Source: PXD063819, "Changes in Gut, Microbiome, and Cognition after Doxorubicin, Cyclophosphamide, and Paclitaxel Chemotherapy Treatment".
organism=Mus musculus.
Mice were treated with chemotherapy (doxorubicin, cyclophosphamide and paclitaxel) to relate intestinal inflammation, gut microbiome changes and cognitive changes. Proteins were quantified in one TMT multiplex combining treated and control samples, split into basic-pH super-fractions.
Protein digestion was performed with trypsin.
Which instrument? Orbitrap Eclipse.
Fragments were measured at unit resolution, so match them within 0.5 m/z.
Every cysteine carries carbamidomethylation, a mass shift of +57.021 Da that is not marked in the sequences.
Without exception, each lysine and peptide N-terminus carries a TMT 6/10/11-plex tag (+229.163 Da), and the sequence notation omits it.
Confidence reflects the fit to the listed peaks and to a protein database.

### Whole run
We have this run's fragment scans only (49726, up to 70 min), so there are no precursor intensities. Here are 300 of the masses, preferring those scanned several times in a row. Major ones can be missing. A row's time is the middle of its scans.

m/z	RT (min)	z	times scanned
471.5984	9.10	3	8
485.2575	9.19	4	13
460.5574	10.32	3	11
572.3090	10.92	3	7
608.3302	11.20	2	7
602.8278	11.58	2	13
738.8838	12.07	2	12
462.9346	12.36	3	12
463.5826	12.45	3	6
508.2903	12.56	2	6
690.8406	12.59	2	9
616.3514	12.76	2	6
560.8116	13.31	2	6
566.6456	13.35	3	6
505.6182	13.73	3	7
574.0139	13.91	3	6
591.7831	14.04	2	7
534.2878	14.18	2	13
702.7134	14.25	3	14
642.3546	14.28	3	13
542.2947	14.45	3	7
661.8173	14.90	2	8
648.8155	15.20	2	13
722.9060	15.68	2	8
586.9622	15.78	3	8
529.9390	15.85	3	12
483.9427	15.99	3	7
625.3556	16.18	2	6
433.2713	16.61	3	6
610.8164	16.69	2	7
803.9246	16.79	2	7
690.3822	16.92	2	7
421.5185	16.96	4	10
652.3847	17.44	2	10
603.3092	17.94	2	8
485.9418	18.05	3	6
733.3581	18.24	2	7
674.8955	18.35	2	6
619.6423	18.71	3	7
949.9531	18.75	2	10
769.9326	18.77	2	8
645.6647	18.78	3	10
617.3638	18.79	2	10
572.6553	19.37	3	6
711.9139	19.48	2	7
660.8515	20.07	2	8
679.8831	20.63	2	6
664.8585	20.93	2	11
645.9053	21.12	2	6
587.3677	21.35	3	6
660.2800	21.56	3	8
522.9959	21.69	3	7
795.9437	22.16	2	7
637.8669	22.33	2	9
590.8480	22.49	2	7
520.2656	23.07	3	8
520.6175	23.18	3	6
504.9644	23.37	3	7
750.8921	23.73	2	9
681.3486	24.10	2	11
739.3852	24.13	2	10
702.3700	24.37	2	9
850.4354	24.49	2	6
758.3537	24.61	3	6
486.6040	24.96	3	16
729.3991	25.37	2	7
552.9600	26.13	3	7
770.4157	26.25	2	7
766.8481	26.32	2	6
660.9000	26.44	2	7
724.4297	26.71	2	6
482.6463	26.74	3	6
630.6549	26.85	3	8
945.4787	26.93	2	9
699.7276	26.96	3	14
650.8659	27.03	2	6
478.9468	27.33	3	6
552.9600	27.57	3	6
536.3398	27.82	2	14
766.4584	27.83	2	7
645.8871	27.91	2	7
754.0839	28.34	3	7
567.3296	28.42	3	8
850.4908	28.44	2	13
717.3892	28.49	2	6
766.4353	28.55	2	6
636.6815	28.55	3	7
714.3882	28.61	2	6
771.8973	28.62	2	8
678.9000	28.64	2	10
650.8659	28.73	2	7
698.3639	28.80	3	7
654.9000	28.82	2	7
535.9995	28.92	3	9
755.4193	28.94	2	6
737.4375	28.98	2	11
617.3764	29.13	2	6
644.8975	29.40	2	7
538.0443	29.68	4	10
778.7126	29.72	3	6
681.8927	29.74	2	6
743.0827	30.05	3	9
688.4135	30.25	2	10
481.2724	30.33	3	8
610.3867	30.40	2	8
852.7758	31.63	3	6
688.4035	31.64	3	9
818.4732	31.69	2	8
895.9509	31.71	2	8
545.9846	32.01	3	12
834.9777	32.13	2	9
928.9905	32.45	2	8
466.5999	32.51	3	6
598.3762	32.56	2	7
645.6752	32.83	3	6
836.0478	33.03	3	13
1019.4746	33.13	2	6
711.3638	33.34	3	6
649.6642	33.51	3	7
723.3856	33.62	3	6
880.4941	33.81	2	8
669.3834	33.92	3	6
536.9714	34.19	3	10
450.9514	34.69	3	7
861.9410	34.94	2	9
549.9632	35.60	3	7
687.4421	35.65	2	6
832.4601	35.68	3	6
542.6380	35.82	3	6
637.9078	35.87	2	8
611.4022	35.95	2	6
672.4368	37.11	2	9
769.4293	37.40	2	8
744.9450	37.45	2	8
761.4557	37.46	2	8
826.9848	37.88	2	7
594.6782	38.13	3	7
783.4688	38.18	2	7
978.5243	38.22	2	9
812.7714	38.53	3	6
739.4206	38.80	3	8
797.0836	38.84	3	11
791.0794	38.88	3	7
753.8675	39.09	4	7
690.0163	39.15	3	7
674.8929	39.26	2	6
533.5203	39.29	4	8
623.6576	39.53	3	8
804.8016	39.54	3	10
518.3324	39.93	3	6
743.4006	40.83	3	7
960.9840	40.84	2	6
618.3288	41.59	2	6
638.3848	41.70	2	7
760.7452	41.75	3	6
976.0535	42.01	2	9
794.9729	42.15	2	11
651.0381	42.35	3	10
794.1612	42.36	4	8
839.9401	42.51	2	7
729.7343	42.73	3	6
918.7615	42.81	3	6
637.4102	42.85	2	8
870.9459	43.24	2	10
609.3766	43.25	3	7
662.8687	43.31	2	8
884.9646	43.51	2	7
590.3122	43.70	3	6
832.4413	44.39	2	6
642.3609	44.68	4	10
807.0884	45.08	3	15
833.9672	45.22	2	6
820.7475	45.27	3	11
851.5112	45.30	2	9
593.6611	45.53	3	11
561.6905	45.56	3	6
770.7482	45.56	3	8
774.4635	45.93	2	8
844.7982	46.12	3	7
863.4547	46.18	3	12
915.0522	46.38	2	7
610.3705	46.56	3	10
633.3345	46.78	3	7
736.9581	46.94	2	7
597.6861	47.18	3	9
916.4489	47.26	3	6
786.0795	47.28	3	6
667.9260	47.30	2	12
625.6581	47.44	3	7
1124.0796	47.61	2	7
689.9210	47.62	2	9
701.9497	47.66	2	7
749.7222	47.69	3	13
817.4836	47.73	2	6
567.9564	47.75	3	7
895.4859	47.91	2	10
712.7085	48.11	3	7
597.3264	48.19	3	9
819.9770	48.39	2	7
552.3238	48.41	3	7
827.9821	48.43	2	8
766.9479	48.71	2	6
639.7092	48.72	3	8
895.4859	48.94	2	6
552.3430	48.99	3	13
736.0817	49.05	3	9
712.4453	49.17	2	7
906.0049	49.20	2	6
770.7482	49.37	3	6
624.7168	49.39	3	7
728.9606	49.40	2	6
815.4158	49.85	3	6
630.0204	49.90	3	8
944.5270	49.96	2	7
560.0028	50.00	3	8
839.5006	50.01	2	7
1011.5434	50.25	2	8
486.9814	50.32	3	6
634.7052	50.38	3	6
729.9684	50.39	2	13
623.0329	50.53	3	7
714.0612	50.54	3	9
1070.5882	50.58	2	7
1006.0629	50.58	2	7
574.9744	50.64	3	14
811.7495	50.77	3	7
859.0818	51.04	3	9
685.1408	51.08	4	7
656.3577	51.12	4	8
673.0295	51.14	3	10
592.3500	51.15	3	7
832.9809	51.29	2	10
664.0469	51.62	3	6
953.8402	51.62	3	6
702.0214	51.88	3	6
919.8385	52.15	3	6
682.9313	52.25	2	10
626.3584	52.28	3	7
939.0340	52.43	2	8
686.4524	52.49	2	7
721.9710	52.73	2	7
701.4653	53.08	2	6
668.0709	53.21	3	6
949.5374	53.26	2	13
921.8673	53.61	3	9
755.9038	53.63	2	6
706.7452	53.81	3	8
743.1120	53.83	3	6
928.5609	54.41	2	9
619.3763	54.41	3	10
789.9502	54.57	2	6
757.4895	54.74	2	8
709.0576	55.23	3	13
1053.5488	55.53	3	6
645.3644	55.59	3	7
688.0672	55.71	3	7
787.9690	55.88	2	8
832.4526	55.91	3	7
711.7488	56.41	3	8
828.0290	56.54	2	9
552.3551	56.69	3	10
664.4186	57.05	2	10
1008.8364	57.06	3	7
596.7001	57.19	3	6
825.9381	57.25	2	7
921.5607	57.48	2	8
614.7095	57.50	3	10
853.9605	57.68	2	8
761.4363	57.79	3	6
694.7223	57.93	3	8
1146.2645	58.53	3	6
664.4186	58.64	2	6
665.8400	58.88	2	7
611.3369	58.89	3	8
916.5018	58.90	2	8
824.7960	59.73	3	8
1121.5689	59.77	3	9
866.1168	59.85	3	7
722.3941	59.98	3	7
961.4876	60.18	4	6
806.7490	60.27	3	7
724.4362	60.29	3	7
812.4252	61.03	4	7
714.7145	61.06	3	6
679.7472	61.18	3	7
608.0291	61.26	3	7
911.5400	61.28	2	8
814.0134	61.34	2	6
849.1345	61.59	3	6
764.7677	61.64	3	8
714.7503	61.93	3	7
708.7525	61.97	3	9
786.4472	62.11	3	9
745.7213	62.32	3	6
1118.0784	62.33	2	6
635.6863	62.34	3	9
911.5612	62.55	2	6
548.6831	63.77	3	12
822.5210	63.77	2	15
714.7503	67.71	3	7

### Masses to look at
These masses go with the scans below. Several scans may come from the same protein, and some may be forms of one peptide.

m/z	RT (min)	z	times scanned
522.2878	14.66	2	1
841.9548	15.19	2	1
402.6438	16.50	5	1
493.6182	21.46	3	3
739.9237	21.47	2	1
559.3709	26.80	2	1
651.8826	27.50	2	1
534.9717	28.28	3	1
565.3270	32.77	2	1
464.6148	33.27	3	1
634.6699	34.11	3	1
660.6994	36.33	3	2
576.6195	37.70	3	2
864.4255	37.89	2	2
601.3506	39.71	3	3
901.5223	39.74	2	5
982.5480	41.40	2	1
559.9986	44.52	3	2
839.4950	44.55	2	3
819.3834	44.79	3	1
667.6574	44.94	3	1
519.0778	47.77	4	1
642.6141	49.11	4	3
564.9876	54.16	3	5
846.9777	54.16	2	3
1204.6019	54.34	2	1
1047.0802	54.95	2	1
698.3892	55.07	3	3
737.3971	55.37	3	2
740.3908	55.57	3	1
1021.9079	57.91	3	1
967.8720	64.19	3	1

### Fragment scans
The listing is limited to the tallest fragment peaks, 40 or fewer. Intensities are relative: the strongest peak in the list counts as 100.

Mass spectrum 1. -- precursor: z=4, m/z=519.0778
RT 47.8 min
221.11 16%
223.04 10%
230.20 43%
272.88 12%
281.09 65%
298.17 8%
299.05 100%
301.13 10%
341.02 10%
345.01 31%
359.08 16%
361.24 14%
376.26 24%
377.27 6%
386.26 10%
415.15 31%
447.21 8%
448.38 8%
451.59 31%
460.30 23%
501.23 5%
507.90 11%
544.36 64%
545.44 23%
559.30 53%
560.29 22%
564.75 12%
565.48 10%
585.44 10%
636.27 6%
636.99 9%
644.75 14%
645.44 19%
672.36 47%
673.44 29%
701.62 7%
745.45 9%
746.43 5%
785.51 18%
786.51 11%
Annotated peaks:
y3++	272.88
b1	361.24
y1	376.26
y1 iso1	377.27
y2	447.21
y4++	451.59
b2	460.30
y5++	507.90
y3	544.36
y3 iso1	545.44
b3	559.30
b3 iso1	560.29
y6++	564.75
y7++	644.75
b4	672.36
y8++	701.62
b5	785.51
b5 iso1	786.51
Suggested sequence: MVVLLCNLKPAK
Confidence: 99%

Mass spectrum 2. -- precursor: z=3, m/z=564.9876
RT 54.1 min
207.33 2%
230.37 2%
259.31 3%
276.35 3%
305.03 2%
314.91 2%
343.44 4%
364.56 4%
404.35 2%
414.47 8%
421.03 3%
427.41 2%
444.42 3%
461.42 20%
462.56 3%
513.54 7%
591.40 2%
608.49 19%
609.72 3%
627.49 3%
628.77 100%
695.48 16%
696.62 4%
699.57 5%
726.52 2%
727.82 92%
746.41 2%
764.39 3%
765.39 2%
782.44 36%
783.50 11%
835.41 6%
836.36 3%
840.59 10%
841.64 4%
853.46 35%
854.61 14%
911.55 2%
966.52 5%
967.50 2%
Annotated peaks:
y2-NH3	259.31
y2	276.35
b1	343.44
y3	404.35
b2	414.47
y4-NH3	444.42
y4	461.42
y4 iso1	462.56
b3	513.54
y5	608.49
b4	628.77
y6	695.48
y6 iso1	696.62
b5	727.82
y7	782.44
y7 iso1	783.50
b6	840.59
b6 iso1	841.64
y8	853.46
y8 iso1	854.61
b7	911.55
y9	966.52
y9 iso1	967.50
Suggested sequence: LAVDVIASSFGQTR
Confidence: 99%

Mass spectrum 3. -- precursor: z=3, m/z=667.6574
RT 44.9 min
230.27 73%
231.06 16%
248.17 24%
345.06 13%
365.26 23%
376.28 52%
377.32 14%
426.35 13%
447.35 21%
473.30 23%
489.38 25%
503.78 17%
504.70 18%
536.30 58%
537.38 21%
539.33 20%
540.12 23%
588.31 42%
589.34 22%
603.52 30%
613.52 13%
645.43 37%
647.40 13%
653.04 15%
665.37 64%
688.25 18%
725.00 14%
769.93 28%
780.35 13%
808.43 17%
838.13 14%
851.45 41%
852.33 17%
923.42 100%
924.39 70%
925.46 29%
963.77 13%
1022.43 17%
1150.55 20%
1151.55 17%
Annotated peaks:
y1	376.28
y1 iso1	377.32
y4++	426.35
b2	473.30
y2	536.30
y2 iso1	537.38
y6++	540.12
b3	588.31
b3 iso1	589.34
b4	645.43
y3-H2O	647.40
y3	665.37
a5	780.35
b5	808.43
y4	851.45
y4 iso1	852.33
b6	923.42
b6 iso1	924.39
b7	1022.43
b8	1150.55
b8 iso1	1151.55
Suggested sequence: GWDGYDVQWECK
Confidence: 99%

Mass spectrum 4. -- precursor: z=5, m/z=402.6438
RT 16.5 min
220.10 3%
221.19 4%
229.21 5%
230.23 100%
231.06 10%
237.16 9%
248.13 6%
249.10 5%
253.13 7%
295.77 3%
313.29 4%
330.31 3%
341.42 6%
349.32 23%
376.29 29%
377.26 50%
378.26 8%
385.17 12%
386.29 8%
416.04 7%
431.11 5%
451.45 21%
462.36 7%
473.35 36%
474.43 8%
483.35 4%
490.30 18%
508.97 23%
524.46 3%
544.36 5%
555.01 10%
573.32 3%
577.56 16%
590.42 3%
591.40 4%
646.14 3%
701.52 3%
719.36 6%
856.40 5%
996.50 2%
Annotated peaks:
y2++	237.16
a1	349.32
y1	376.29
b1	377.26
b1 iso1	378.26
y4++	451.45
a2	462.36
y2	473.35
y2 iso1	474.43
b2	490.30
y5++	508.97
b7++	555.01
b3-H2O	573.32
y6++	577.56
b8++	590.42
b3	591.40
y7++	646.14
b4	719.36
b5	856.40
Suggested sequence: FLTQHHDAKPK
Confidence: 99%

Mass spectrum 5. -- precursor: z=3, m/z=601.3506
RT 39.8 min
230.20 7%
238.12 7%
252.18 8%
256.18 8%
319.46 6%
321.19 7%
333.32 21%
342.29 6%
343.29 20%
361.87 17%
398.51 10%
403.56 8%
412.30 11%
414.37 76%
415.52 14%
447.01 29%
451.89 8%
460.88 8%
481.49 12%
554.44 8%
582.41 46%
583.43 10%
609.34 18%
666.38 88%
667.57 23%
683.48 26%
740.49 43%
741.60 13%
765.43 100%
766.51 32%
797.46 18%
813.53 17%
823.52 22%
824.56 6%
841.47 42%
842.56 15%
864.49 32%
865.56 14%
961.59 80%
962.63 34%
Annotated peaks:
y2-NH3	321.19
b5++	342.29
b1	343.29
b2	414.37
b2 iso1	415.52
b8-H2O++	460.88
y9++	481.49
a4	554.44
b4	582.41
b4 iso1	583.43
y5	609.34
y6	666.38
y6 iso1	667.57
b5	683.48
b6	740.49
b6 iso1	741.60
y7	765.43
y7 iso1	766.51
a7	813.53
b7-H2O	823.52
b7-H2O iso1	824.56
b7	841.47
b7 iso1	842.56
y8	864.49
y8 iso1	865.56
y9	961.59
y9 iso1	962.63
Suggested sequence: LAPATGTPVVGGLTYR
Confidence: 99%

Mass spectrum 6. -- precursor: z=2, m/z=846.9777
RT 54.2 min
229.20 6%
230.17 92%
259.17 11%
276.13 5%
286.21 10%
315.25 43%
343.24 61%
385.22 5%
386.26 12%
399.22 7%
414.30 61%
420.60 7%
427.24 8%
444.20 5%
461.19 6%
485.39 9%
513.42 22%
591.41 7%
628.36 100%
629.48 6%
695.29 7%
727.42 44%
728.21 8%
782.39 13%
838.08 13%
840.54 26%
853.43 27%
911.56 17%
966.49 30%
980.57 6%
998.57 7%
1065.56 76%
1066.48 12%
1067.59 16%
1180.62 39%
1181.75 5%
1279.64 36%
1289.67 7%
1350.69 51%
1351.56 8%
The same neutral mass as scan 2, at another charge and at about the same time. The peaks in common include scan 2's b6, b7, y2, y4, y6, y7, y8 and y9.
Annotated peaks:
y2-NH3	259.17
y2	276.13
a1	315.25
b1	343.24
a2	386.26
b2	414.30
y8++	427.24
y4-NH3	444.20
y4	461.19
a3	485.39
b3	513.42
b4	628.36
b4 iso1	629.48
y6	695.29
b5	727.42
y7	782.39
prec-H2O++	838.08
b6	840.54
y8	853.43
b7	911.56
y9	966.49
b8-H2O	980.57
b8	998.57
y10	1065.56
y10 iso1	1066.48
b9-H2O	1067.59
y11	1180.62
y11 iso1	1181.75
y12	1279.64
b11	1289.67
y13	1350.69
y13 iso1	1351.56
Suggested sequence: LAVDVIASSFGQTR
Confidence: 99%

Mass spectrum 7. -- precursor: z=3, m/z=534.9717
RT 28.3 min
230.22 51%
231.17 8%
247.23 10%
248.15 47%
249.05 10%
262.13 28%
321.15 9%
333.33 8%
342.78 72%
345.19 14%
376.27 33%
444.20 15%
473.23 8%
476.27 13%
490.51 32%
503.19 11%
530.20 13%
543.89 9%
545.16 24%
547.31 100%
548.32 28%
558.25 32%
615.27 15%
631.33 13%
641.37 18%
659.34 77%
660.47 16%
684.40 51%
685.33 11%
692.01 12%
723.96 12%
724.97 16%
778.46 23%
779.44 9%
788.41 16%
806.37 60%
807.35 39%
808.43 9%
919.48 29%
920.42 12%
Annotated peaks:
y4++	342.78
b1	345.19
y1	376.27
b2	444.20
a3 or y3-NH3	530.20
y3	547.31
y3 iso1	548.32
b3	558.25
a4	631.33
b4-H2O	641.37
b4	659.34
b4 iso1	660.47
y4	684.40
y4 iso1	685.33
b5-H2O	788.41
b5	806.37
b5 iso1	807.35
b6	919.48
b6 iso1	920.42
Suggested sequence: DVNTFIHGNK
Confidence: 99%

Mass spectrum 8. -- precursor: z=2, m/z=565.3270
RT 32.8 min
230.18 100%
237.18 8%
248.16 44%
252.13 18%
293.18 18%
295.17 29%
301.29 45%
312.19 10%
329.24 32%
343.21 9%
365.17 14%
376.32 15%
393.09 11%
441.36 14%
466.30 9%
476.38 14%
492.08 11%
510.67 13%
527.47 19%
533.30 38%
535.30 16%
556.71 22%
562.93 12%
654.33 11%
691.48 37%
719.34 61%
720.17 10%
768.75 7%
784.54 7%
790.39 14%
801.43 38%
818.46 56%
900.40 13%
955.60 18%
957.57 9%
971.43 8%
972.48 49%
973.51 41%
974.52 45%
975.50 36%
Annotated peaks:
y2-NH3	295.17
a1	301.29
y2	312.19
b1	329.24
b2	476.38
b3	533.30
y5	654.33
b4	719.34
b4 iso1	720.17
y6-NH3	784.54
y6	801.43
b5	818.46
b6	955.60
Suggested sequence: VFGWVHR
Confidence: 99%

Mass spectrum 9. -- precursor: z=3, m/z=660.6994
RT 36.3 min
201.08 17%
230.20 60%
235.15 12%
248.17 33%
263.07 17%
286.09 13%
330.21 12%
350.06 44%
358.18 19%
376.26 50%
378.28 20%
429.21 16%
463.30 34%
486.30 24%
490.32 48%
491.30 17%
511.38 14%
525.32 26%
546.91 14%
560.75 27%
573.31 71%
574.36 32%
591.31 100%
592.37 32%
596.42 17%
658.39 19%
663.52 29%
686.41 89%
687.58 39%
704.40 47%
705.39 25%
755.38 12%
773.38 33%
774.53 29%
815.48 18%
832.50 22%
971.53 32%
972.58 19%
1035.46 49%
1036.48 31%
Annotated peaks:
a1	330.21
b1	358.18
y1	376.26
b2	429.21
b3	486.30
y2	490.32
y2 iso1	491.30
b4	573.31
b4 iso1	574.36
y3	591.31
y3 iso1	592.37
a5	658.39
b5	686.41
b5 iso1	687.58
y4	704.40
y4 iso1	705.39
b6-H2O	755.38
b6	773.38
y5-NH3	815.48
y5	832.50
b8	1035.46
b8 iso1	1036.48
Suggested sequence: QAGSISM(+15.99)DLQLTNK
Confidence: 99%

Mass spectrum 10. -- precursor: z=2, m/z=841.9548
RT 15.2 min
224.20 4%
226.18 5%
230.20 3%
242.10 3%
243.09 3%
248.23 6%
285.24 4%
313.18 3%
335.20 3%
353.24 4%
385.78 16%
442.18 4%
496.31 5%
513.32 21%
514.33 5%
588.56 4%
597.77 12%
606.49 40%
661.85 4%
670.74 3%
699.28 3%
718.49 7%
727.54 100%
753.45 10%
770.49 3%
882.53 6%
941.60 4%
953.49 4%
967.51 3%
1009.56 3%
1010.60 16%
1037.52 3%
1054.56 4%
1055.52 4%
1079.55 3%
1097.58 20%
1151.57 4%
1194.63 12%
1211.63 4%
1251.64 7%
Annotated peaks:
y4	513.32
y12++	670.74
b5	727.54
y9-H2O	1009.56
y9-NH3	1010.60
b8-H2O	1037.52
Suggested sequence: LNQAAISQDHFLP
Confidence: 90%

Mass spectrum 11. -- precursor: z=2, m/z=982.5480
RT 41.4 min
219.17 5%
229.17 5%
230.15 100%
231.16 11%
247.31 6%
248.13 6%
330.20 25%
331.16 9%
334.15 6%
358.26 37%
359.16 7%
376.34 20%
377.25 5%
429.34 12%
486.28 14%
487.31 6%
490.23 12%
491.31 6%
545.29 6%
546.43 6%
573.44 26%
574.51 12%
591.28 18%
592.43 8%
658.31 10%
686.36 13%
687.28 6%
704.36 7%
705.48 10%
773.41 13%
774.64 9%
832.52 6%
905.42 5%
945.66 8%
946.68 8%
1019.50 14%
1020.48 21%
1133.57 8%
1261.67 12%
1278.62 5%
Against scan 9, this peptide measures about 15.99 Da lighter. Recurring here: scan 9's b4, b5, b6, y1, y2, y3, y4 and y5. Shifted by that mass: scan 9's b8 to 1019.50.
Annotated peaks:
a1	330.20
b1	358.26
y1	376.34
y1 iso1	377.25
b2	429.34
b3	486.28
b3 iso1	487.31
y2	490.23
a4	545.29
b4	573.44
b4 iso1	574.51
y3	591.28
y3 iso1	592.43
a5	658.31
b5	686.36
b5 iso1	687.28
y4	704.36
b6	773.41
y5	832.52
y6	945.66
b8	1019.50
y9-NH3	1261.67
y9	1278.62
Suggested sequence: QAGSISMDLQLTNK
Confidence: 99%

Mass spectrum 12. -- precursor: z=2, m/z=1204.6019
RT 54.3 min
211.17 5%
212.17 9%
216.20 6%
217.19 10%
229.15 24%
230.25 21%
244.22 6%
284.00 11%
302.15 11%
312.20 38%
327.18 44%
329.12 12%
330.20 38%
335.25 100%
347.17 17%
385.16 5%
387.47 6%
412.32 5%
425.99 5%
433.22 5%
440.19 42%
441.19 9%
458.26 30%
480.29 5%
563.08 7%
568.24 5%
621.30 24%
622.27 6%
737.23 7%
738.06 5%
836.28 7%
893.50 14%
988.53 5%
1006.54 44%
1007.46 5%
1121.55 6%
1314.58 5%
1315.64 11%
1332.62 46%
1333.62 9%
Annotated peaks:
y2-H2O	284.00
y2	302.15
y3-H2O	440.19
y3-H2O iso1	441.19
y3	458.26
b6	893.50
b7-H2O	988.53
b7	1006.54
b7 iso1	1007.46
Suggested sequence: SCVGLM(+15.99)LEAISYFSFRPW
Confidence: 60%

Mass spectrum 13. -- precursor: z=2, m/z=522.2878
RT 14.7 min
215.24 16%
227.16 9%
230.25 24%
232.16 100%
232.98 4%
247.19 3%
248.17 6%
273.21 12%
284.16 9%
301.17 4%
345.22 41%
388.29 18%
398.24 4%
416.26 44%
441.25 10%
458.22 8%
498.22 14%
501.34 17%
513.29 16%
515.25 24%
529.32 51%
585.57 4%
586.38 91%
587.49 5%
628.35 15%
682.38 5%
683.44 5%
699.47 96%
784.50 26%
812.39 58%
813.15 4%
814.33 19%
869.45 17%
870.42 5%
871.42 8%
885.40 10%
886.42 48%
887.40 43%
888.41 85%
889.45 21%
Annotated peaks:
y2	232.16
b1	345.22
a2	388.29
b2-H2O	398.24
b2	416.26
y4-NH3	441.25
y4	458.22
y5-NH3	498.22
a3	501.34
prec-H2O++	513.29
y5	515.25
b3	529.32
b4	586.38
b4 iso1	587.49
y6	628.35
y7-NH3	682.38
b5	683.44
y7	699.47
a6	784.50
b6	812.39
b7	869.45
b7 iso1	870.42
Suggested sequence: DALGPEGR
Confidence: 99%

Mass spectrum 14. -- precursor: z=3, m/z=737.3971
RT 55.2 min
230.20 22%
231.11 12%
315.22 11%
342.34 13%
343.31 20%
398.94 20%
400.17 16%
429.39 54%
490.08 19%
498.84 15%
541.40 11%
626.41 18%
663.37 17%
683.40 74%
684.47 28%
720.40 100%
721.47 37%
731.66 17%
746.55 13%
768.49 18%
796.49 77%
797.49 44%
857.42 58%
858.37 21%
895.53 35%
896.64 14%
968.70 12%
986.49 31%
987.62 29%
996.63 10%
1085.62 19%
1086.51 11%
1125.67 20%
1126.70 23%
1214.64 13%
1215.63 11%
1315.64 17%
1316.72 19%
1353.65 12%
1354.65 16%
Annotated peaks:
y4++	230.20
a1	315.22
b5++	342.34
b1	343.31
b6++	398.94
y8++	429.39
b8++	498.84
b4	626.41
y6	663.37
b5	683.40
b5 iso1	684.47
y7	720.40
y7 iso1	721.47
prec-H2O+++	731.66
a6	768.49
b6	796.49
b6 iso1	797.49
y8	857.42
y8 iso1	858.37
b7	895.53
b7 iso1	896.64
y9	986.49
b8	996.63
y10	1085.62
y10 iso1	1086.51
b9	1125.67
y11	1214.64
y11 iso1	1215.63
y12	1315.64
b11	1353.65
Suggested sequence: IGPEGLVTEVEHGGFLGNR
Confidence: 99%

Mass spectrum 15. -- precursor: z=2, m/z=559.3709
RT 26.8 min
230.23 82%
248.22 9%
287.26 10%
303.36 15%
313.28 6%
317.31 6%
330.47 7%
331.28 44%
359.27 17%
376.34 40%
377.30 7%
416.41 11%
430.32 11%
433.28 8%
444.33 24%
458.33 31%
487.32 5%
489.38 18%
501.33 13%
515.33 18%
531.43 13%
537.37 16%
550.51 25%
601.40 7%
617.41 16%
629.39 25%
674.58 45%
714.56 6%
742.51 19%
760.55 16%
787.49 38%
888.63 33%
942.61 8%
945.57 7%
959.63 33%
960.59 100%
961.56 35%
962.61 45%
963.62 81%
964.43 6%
Annotated peaks:
a1	303.36
b1	331.28
y1-NH3	359.27
y1	376.34
y1 iso1	377.30
a2	416.41
b2	444.33
y2	489.38
b3	501.33
prec-H2O++	550.51
a5	601.40
y4	617.41
b5	629.39
y5	674.58
a6	714.56
b6	742.51
y6	787.49
Suggested sequence: TLGGALK
Confidence: 99%

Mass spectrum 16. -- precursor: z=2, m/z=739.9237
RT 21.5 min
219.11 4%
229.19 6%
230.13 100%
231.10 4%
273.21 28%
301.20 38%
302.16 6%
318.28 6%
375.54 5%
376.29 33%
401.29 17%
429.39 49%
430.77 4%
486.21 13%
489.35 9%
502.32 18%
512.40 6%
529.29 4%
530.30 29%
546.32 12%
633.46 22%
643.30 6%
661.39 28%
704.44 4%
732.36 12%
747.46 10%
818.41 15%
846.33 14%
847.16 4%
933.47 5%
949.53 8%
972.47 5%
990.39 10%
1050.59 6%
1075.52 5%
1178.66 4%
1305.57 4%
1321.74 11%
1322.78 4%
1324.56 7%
Annotated peaks:
a1	273.21
b1	301.20
y1	376.29
a2	401.29
b2	429.39
y2	489.35
a3	502.32
b3-H2O	512.40
y3-NH3	529.29
b3	530.30
y3	546.32
y4	633.46
b4-H2O	643.30
b4	661.39
a5	704.44
b5	732.36
y5	747.46
y6	818.41
b6	846.33
b6 iso1	847.16
b7	933.47
y7	949.53
b8-H2O	972.47
b8	990.39
y8	1050.59
a9	1075.52
y9	1178.66
Suggested sequence: AQTMANSGIK
Confidence: 99%

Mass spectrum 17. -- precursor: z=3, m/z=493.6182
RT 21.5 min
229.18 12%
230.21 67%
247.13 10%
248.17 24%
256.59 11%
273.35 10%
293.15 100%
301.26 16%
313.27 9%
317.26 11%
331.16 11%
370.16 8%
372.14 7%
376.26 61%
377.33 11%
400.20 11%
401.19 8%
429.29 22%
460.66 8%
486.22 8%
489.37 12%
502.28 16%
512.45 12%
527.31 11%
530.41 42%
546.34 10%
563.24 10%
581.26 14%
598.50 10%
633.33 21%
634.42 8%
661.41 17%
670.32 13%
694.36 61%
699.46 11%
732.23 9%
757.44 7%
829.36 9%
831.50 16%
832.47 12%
The same neutral mass as scan 16, at another charge and at about the same time. Shared peaks include that scan's b1, b2, b3, b4, y1, y2 and y3.
Annotated peaks:
b1	301.26
y4++	317.26
y1	376.26
y1 iso1	377.33
b2	429.29
y2	489.37
a3	502.28
b3	530.41
y3	546.34
y4 or a4	633.33
b4	661.41
Suggested sequence: AQTMANSGIK
Confidence: 99%

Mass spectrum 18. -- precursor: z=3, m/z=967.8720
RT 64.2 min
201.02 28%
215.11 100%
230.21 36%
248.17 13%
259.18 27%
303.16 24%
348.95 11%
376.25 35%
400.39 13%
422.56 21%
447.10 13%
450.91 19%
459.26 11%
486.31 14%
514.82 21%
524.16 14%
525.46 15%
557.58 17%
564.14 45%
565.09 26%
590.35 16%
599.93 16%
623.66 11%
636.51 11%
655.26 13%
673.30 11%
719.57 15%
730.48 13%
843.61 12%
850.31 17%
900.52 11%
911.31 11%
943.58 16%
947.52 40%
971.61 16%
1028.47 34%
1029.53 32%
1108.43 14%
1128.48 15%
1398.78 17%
Annotated peaks:
a1	259.18
y1	376.25
b2	400.39
b7++	450.91
b8++	486.31
b9++	514.82
y3	590.35
b11++	599.93
b4-H2O or b12-H2O++	655.26
b4	673.30
y4	719.57
b5	730.48
b6 or y13-H2O++	843.61
y5	850.31
b7	900.52
a8	943.58
y6	947.52
b8	971.61
b9	1028.47
b13	1398.78
Suggested sequence: GLLCGLGAGVAEAVVVVCPMETIK
Confidence: 99%

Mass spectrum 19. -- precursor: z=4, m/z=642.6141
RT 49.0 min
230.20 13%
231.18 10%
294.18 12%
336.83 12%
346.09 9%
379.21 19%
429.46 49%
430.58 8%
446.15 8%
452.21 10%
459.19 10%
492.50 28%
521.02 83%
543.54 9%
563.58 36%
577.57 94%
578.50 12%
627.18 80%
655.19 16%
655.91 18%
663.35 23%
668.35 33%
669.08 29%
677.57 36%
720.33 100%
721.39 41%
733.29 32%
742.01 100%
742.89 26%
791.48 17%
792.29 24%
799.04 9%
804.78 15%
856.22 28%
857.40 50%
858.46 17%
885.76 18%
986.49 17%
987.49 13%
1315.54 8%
Compared with scan 14, the neutral mass is about 357.26 Da heavier. The peaks in common include scan 14's y4++, y6, y7, y8, y8++, y9 and y12. Moved by the same mass, divided by the ion's charge: that scan's b5++ to 521.02 (b6++ here), b6++ to 577.57 (b7++ here), b8++ to 677.57 (b9++ here).
Annotated peaks:
y4++	230.20
b1++	294.18
y3	346.09
b3++	379.21
y8++	429.46
y4	459.19
b5++	492.50
b6++	521.02
y10++	543.54
b7++	577.57
b8++	627.18
y6	663.35
b9++	677.57
y7	720.33
y7 iso1	721.39
b10++	742.01
b11++	791.48
b12++	856.22
y8	857.40
y8 iso1	858.46
y9	986.49
y9 iso1	987.49
y12	1315.54
Suggested sequence: KIGPEGLVTEVEHGGFLGNR
Confidence: 99%

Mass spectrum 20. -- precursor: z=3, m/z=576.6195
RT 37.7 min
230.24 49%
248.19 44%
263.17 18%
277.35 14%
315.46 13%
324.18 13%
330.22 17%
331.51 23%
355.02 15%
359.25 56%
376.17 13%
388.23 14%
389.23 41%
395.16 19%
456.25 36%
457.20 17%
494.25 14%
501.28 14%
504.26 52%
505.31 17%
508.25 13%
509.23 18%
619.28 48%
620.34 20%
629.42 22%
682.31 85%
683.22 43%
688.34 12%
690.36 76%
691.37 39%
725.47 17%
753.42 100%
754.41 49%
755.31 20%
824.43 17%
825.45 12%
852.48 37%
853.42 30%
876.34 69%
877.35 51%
Annotated peaks:
b3++	277.35
b1	359.25
y3	389.23
b2	456.25
y4	504.26
y4 iso1	505.31
y5	619.28
y5 iso1	620.34
b4	682.31
b4 iso1	683.22
y6	690.36
y6 iso1	691.37
b5	753.42
b5 iso1	754.41
b6	852.48
y7	876.34
Suggested sequence: EPPEAVWADDVDR
Confidence: 99%

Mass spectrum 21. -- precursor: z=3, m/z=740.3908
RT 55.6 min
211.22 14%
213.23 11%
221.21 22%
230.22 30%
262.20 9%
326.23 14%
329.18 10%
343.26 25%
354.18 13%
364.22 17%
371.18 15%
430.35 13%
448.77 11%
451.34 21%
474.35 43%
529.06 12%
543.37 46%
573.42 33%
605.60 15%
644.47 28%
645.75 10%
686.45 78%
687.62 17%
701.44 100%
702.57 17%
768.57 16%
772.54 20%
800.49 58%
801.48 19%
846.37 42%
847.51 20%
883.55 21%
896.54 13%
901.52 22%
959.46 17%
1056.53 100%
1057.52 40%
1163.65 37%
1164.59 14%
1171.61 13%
Annotated peaks:
y2	262.20
b1	343.26
b7++	451.34
y4	474.35
y9++	529.06
b3 or b9-H2O++	573.42
b4	644.47
y6	686.45
b5	701.44
b5 iso1	702.57
a6	772.54
b6	800.49
b6 iso1	801.48
y7	846.37
y7 iso1	847.51
b7-H2O	883.55
b7	901.52
y8	959.46
y9	1056.53
y9 iso1	1057.52
b9	1163.65
b9 iso1	1164.59
y10	1171.61
Suggested sequence: ITEAGVTFDPLCPDLVSR
Confidence: 99%

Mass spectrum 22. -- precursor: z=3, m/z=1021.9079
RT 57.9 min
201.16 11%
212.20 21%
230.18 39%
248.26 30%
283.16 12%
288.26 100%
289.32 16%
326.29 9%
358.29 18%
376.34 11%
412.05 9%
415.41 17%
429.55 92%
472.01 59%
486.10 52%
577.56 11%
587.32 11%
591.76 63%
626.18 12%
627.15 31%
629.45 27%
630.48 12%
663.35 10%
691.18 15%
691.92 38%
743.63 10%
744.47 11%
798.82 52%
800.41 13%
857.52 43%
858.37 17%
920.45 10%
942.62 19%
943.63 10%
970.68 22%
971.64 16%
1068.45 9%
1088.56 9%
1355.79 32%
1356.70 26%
Annotated peaks:
y2	288.26
b4++	429.55
b5++	486.10
b1	587.32
b7++	591.76
b8++	627.15
y5	629.45
y5 iso1	630.48
b3	743.63
y6	744.47
b11++	798.82
b4	857.52
b4 iso1	858.37
b5	970.68
b5 iso1	971.64
y9	1088.56
y12	1355.79
y12 iso1	1356.70
Suggested sequence: KGVNLPNAEVDLPGLSEQDLLDLR
Confidence: 99%

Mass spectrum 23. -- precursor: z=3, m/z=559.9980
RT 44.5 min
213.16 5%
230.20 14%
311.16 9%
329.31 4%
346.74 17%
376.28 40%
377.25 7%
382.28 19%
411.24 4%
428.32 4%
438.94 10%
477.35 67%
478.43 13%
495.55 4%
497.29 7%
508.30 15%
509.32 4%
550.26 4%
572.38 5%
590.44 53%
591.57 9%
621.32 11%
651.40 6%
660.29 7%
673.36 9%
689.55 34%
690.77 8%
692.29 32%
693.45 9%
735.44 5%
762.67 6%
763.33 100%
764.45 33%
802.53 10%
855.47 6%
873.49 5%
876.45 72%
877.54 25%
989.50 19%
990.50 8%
Annotated peaks:
b3++	311.16
b4++	346.74
y1	376.28
y1 iso1	377.25
b5++	382.28
b6++	438.94
y2	477.35
y2 iso1	478.43
b7++	495.55
b2	550.26
y3-H2O	572.38
y3	590.44
y3 iso1	591.57
b3	621.32
y4	689.55
b4	692.29
b4 iso1	693.45
b5	763.33
b5 iso1	764.45
y5	802.53
b6	876.45
b6 iso1	877.54
b7	989.50
b7 iso1	990.50
Suggested sequence: CCAAAIIVLTK
Confidence: 99%

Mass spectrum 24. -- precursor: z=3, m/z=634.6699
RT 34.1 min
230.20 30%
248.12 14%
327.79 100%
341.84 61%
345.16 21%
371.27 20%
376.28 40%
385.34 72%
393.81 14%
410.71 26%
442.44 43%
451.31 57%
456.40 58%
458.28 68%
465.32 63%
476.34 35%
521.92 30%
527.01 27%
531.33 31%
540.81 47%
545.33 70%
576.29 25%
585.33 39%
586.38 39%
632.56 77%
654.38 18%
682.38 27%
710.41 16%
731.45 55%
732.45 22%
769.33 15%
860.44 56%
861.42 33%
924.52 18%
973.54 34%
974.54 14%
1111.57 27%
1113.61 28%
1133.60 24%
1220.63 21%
Annotated peaks:
b4++	341.84
y3-H2O	371.27
b5++	385.34
b2	458.28
b6++	465.32
b7++	521.92
y5	531.33
b3	545.33
b8++	586.38
y6	632.56
a4	654.38
b4	682.38
y7	731.45
y7 iso1	732.45
b5	769.33
y8	860.44
y8 iso1	861.42
y9	973.54
y9 iso1	974.54
y10	1133.60
y11	1220.63
Suggested sequence: LDSHSCLEVTAATLR
Confidence: 99%

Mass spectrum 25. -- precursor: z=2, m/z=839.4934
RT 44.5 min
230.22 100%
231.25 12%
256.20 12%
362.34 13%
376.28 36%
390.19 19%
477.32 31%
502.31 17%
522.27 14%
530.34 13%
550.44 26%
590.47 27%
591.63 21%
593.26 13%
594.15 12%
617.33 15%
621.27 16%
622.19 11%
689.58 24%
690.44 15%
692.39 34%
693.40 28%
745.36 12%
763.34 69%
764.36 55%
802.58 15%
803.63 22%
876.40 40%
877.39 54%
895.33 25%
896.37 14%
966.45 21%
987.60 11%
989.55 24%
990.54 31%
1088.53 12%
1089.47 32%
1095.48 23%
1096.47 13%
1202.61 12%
Same neutral mass as scan 23, at another charge and at about the same time. Recurring here: scan 23's b5, b6, b7, y1, y2, y3, y4 and y5.
Annotated peaks:
a1	362.34
y1	376.28
b1	390.19
y2	477.32
a2	522.27
y3	590.47
a3	593.26
b3	621.27
y4	689.58
b4	692.39
b5-H2O	745.36
b5	763.34
y5	802.58
b6	876.40
b7	989.55
b8	1088.53
Suggested sequence: CCAAAIIVLTK
Confidence: 99%

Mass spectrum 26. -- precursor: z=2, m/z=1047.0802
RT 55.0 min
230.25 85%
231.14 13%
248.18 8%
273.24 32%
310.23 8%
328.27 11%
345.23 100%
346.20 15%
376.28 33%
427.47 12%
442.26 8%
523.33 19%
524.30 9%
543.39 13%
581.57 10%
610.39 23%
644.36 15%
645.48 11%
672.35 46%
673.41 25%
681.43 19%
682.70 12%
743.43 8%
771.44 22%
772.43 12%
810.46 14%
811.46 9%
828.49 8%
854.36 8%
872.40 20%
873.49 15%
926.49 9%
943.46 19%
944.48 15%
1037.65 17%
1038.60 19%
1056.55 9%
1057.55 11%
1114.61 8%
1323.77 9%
Annotated peaks:
b1	345.23
y1	376.28
b2	442.26
y2	523.33
b3	543.39
y3	610.39
a4	644.36
b4	672.35
b4 iso1	673.41
y4	681.43
a5	743.43
b5	771.44
b5 iso1	772.43
y5	810.46
y5 iso1	811.46
b6-H2O	854.36
b6	872.40
b7-NH3	926.49
b7	943.46
y8	1037.65
b8	1056.55
Suggested sequence: DPTEVTAIGAVEASFK
Confidence: 99%

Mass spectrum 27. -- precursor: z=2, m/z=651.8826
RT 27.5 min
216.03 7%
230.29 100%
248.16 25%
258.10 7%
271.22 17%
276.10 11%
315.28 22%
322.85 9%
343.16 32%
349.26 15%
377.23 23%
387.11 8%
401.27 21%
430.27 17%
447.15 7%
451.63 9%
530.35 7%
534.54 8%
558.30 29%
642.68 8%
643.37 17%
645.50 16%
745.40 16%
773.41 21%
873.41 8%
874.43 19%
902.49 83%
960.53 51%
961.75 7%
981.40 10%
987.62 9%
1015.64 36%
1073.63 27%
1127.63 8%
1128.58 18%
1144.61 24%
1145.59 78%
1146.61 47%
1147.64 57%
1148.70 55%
Annotated peaks:
y2-NH3	271.22
a1	315.28
b1	343.16
y3	401.27
b2	430.27
b3	558.30
prec-H2O++	642.68
b4	645.50
y6	745.40
b5	773.41
y7	873.41
a6	874.43
b6	902.49
y8	960.53
b7	1015.64
b8	1128.58
Suggested sequence: LSQSQEILR
Confidence: 99%

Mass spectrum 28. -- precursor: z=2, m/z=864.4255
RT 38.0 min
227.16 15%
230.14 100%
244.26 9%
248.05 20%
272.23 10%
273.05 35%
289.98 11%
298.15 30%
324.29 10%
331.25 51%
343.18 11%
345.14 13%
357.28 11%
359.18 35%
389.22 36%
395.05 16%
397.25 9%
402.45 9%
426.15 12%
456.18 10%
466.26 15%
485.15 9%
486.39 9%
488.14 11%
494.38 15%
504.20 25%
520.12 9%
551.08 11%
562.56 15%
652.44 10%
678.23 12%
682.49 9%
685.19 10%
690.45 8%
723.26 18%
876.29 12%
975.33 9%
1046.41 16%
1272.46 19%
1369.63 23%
The same neutral mass as scan 20, in a different charge state and at about the same time. Recurring here: scan 20's b1, b2, y3, y4 and y7.
Annotated peaks:
y2-NH3	273.05
y2	289.98
a1	331.25
b1	359.18
y3	389.22
b2	456.18
y8++	488.14
y4	504.20
y12++	685.19
y7	876.29
y8	975.33
y9	1046.41
y11	1272.46
y12	1369.63
Suggested sequence: EPPEAVWADDVDR
Confidence: 99%

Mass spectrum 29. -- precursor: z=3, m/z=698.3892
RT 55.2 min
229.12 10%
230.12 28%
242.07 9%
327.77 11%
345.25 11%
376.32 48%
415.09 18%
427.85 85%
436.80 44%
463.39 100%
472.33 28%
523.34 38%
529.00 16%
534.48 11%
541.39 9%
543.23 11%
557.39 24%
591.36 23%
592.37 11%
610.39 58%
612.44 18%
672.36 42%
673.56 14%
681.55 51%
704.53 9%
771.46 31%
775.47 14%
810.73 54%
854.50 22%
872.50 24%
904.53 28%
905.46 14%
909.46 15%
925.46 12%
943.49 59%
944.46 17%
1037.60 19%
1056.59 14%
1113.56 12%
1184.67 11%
The same neutral mass as scan 26, in a different charge state and at about the same time. Shared peaks include scan 26's b6, b7, b8, y1, y2, y3, y4 and y8.
Annotated peaks:
b1	345.25
y1	376.32
b6++	436.80
b7++	472.33
y2	523.34
b8++	529.00
b3	543.23
b9++	557.39
y3	610.39
b4	672.36
y4	681.55
b5	771.46
b6-H2O	854.50
b6	872.50
y6	909.46
b7-H2O	925.46
b7	943.49
b7 iso1	944.46
y8	1037.60
b8	1056.59
b9	1113.56
b10	1184.67
Suggested sequence: DPTEVTAIGAVEASFK
Confidence: 99%

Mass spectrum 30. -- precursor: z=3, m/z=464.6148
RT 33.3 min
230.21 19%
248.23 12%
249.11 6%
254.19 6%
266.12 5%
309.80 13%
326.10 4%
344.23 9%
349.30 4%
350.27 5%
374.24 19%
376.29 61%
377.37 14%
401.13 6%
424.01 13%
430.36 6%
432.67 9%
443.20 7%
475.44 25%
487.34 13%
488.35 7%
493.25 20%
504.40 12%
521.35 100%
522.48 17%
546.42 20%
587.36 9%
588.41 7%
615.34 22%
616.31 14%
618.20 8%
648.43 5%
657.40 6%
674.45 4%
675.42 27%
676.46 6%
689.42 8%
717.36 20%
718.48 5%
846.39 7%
Annotated peaks:
b4++	309.80
b5-H2O++	350.27
b2	374.24
y1	376.29
y1 iso1	377.37
b6++	424.01
y2	475.44
a3	493.25
b3	521.35
b3 iso1	522.48
y3	546.42
y4-H2O	657.40
y4	675.42
y4 iso1	676.46
b5	717.36
b5 iso1	718.48
b6	846.39
Suggested sequence: GSFPVEAVK
Confidence: 99%

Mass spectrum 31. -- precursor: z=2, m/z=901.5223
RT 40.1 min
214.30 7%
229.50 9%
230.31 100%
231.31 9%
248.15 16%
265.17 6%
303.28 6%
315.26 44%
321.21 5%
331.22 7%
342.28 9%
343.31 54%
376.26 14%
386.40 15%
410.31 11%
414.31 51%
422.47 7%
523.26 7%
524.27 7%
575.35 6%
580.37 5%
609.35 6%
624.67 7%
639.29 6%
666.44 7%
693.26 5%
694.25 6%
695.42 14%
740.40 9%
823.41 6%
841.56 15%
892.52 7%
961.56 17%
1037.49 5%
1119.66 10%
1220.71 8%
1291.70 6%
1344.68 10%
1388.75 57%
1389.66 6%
The same neutral mass as scan 5, in a different charge state and at about the same time. Shared peaks include that scan's b1, b2, b6, b7, y5, y6 and y9.
Annotated peaks:
a1	315.26
y2-NH3	321.21
b1	343.31
a2	386.40
b2	414.31
y5	609.35
y6	666.44
b6	740.40
b7-H2O	823.41
b7	841.56
prec-H2O++	892.52
y9	961.56
y11	1119.66
y12	1220.71
y13	1291.70
y14	1388.75
y14 iso1	1389.66
Suggested sequence: LAPATGTPVVGGLTYR
Confidence: 99%

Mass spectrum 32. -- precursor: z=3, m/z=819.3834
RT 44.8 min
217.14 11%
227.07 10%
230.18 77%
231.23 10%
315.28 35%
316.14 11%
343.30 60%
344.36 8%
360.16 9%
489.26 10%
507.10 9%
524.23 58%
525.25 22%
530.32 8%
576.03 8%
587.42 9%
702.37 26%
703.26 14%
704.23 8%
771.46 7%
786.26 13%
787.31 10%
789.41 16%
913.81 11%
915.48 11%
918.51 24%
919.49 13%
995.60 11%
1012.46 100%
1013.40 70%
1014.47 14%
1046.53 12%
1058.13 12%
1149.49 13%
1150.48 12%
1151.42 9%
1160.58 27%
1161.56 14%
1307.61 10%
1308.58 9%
Annotated peaks:
a1	315.28
b1	343.30
y4	524.23
y4 iso1	525.25
b3	587.42
b4	702.37
b4 iso1	703.26
y6	786.26
b5	789.41
y7	915.48
b6	918.51
b6 iso1	919.49
b15++	995.60
y8	1012.46
y8 iso1	1013.40
b7	1046.53
y9	1149.49
b8	1160.58
b8 iso1	1161.56
b9	1307.61
b9 iso1	1308.58
Suggested sequence: IPFDSEQNFHPEFDGYER
Confidence: 99%

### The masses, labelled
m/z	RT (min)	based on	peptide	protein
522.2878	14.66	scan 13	DALGPEGR	Pklr
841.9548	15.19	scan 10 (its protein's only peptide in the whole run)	LNQAAISQDHFLP	Astn1 (rests on one peptide)
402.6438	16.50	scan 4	FLTQHHDAKPK	Ang
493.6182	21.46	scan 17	AQTMANSGIK	Aimp1
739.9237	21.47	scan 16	AQTMANSGIK	Aimp1
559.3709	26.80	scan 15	TLGGALK	Pgghg
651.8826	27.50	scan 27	LSQSQEILR	Atp6v0a2
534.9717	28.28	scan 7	DVNTFIHGNK	Ang
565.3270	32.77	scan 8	VFGWVHR	Nars1
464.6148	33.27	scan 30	GSFPVEAVK	Pklr
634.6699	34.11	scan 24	LDSHSCLEVTAATLR	Rnpep
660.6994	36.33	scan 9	QAGSISM(+15.99)DLQLTNK	Ap1b1
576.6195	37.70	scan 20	EPPEAVWADDVDR	Pklr
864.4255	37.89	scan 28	EPPEAVWADDVDR	Pklr
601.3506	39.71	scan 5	LAPATGTPVVGGLTYR	Arg2
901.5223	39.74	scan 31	LAPATGTPVVGGLTYR	Arg2
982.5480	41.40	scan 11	QAGSISMDLQLTNK	Ap1b1
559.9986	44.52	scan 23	CCAAAIIVLTK	Pklr
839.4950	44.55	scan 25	CCAAAIIVLTK	Pklr
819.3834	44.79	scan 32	IPFDSEQNFHPEFDGYER	Pgghg
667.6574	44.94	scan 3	GWDGYDVQWECK	Saraf
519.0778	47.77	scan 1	MVVLLCNLKPAK	Aimp1
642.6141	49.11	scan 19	KIGPEGLVTEVEHGGFLGNR	Pklr
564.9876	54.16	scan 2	LAVDVIASSFGQTR	Arg2
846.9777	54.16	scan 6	LAVDVIASSFGQTR	Arg2
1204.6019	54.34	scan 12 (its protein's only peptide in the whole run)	SCVGLM(+15.99)LEAISYFSFRPW (uncertain)	Dido1, if the peptide is right (rests on one peptide)
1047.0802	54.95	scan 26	DPTEVTAIGAVEASFK	Pklr
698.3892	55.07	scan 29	DPTEVTAIGAVEASFK	Pklr
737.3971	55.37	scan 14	IGPEGLVTEVEHGGFLGNR	Pklr
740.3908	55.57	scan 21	ITEAGVTFDPLCPDLVSR	Pgghg
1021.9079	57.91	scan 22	KGVNLPNAEVDLPGLSEQDLLDLR	Pklr
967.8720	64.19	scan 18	GLLCGLGAGVAEAVVVVCPMETIK	Slc25a1

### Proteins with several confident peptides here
- Scans 1, 16 and 17: 2 peptides of Aminoacyl tRNA synthase complex-interacting multifunctional protein 1 (Aimp1, P31230). These scans cover residues 204-215 and 301-310 of its 310 residues.
- Scans 2, 5, 6 and 31: 2 peptides of Arginase-2, mitochondrial (Arg2, O08691). These scans cover residues 259-274 and 314-327 of its 354 residues.
- Scans 4 and 7: 2 peptides of Angiogenin (Ang, P21570). These scans cover residues 33-43 and 65-74 of its 145 residues.
- Scans 13, 14, 19, 20, 22, 23, 25, 26, 28, 29 and 30: 8 peptides of Pyruvate kinase PKLR (Pklr, P53657). These scans cover residues 230-273, 299-306, 411-419, 450-476 and 519-531 of its 574 residues.
- Scans 15, 21 and 32: 3 peptides of Protein-glucosylgalactosylhydroxylysine glucosidase (Pgghg, Q8BP56). These scans cover residues 327-333, 475-492 and 603-620 of its 690 residues.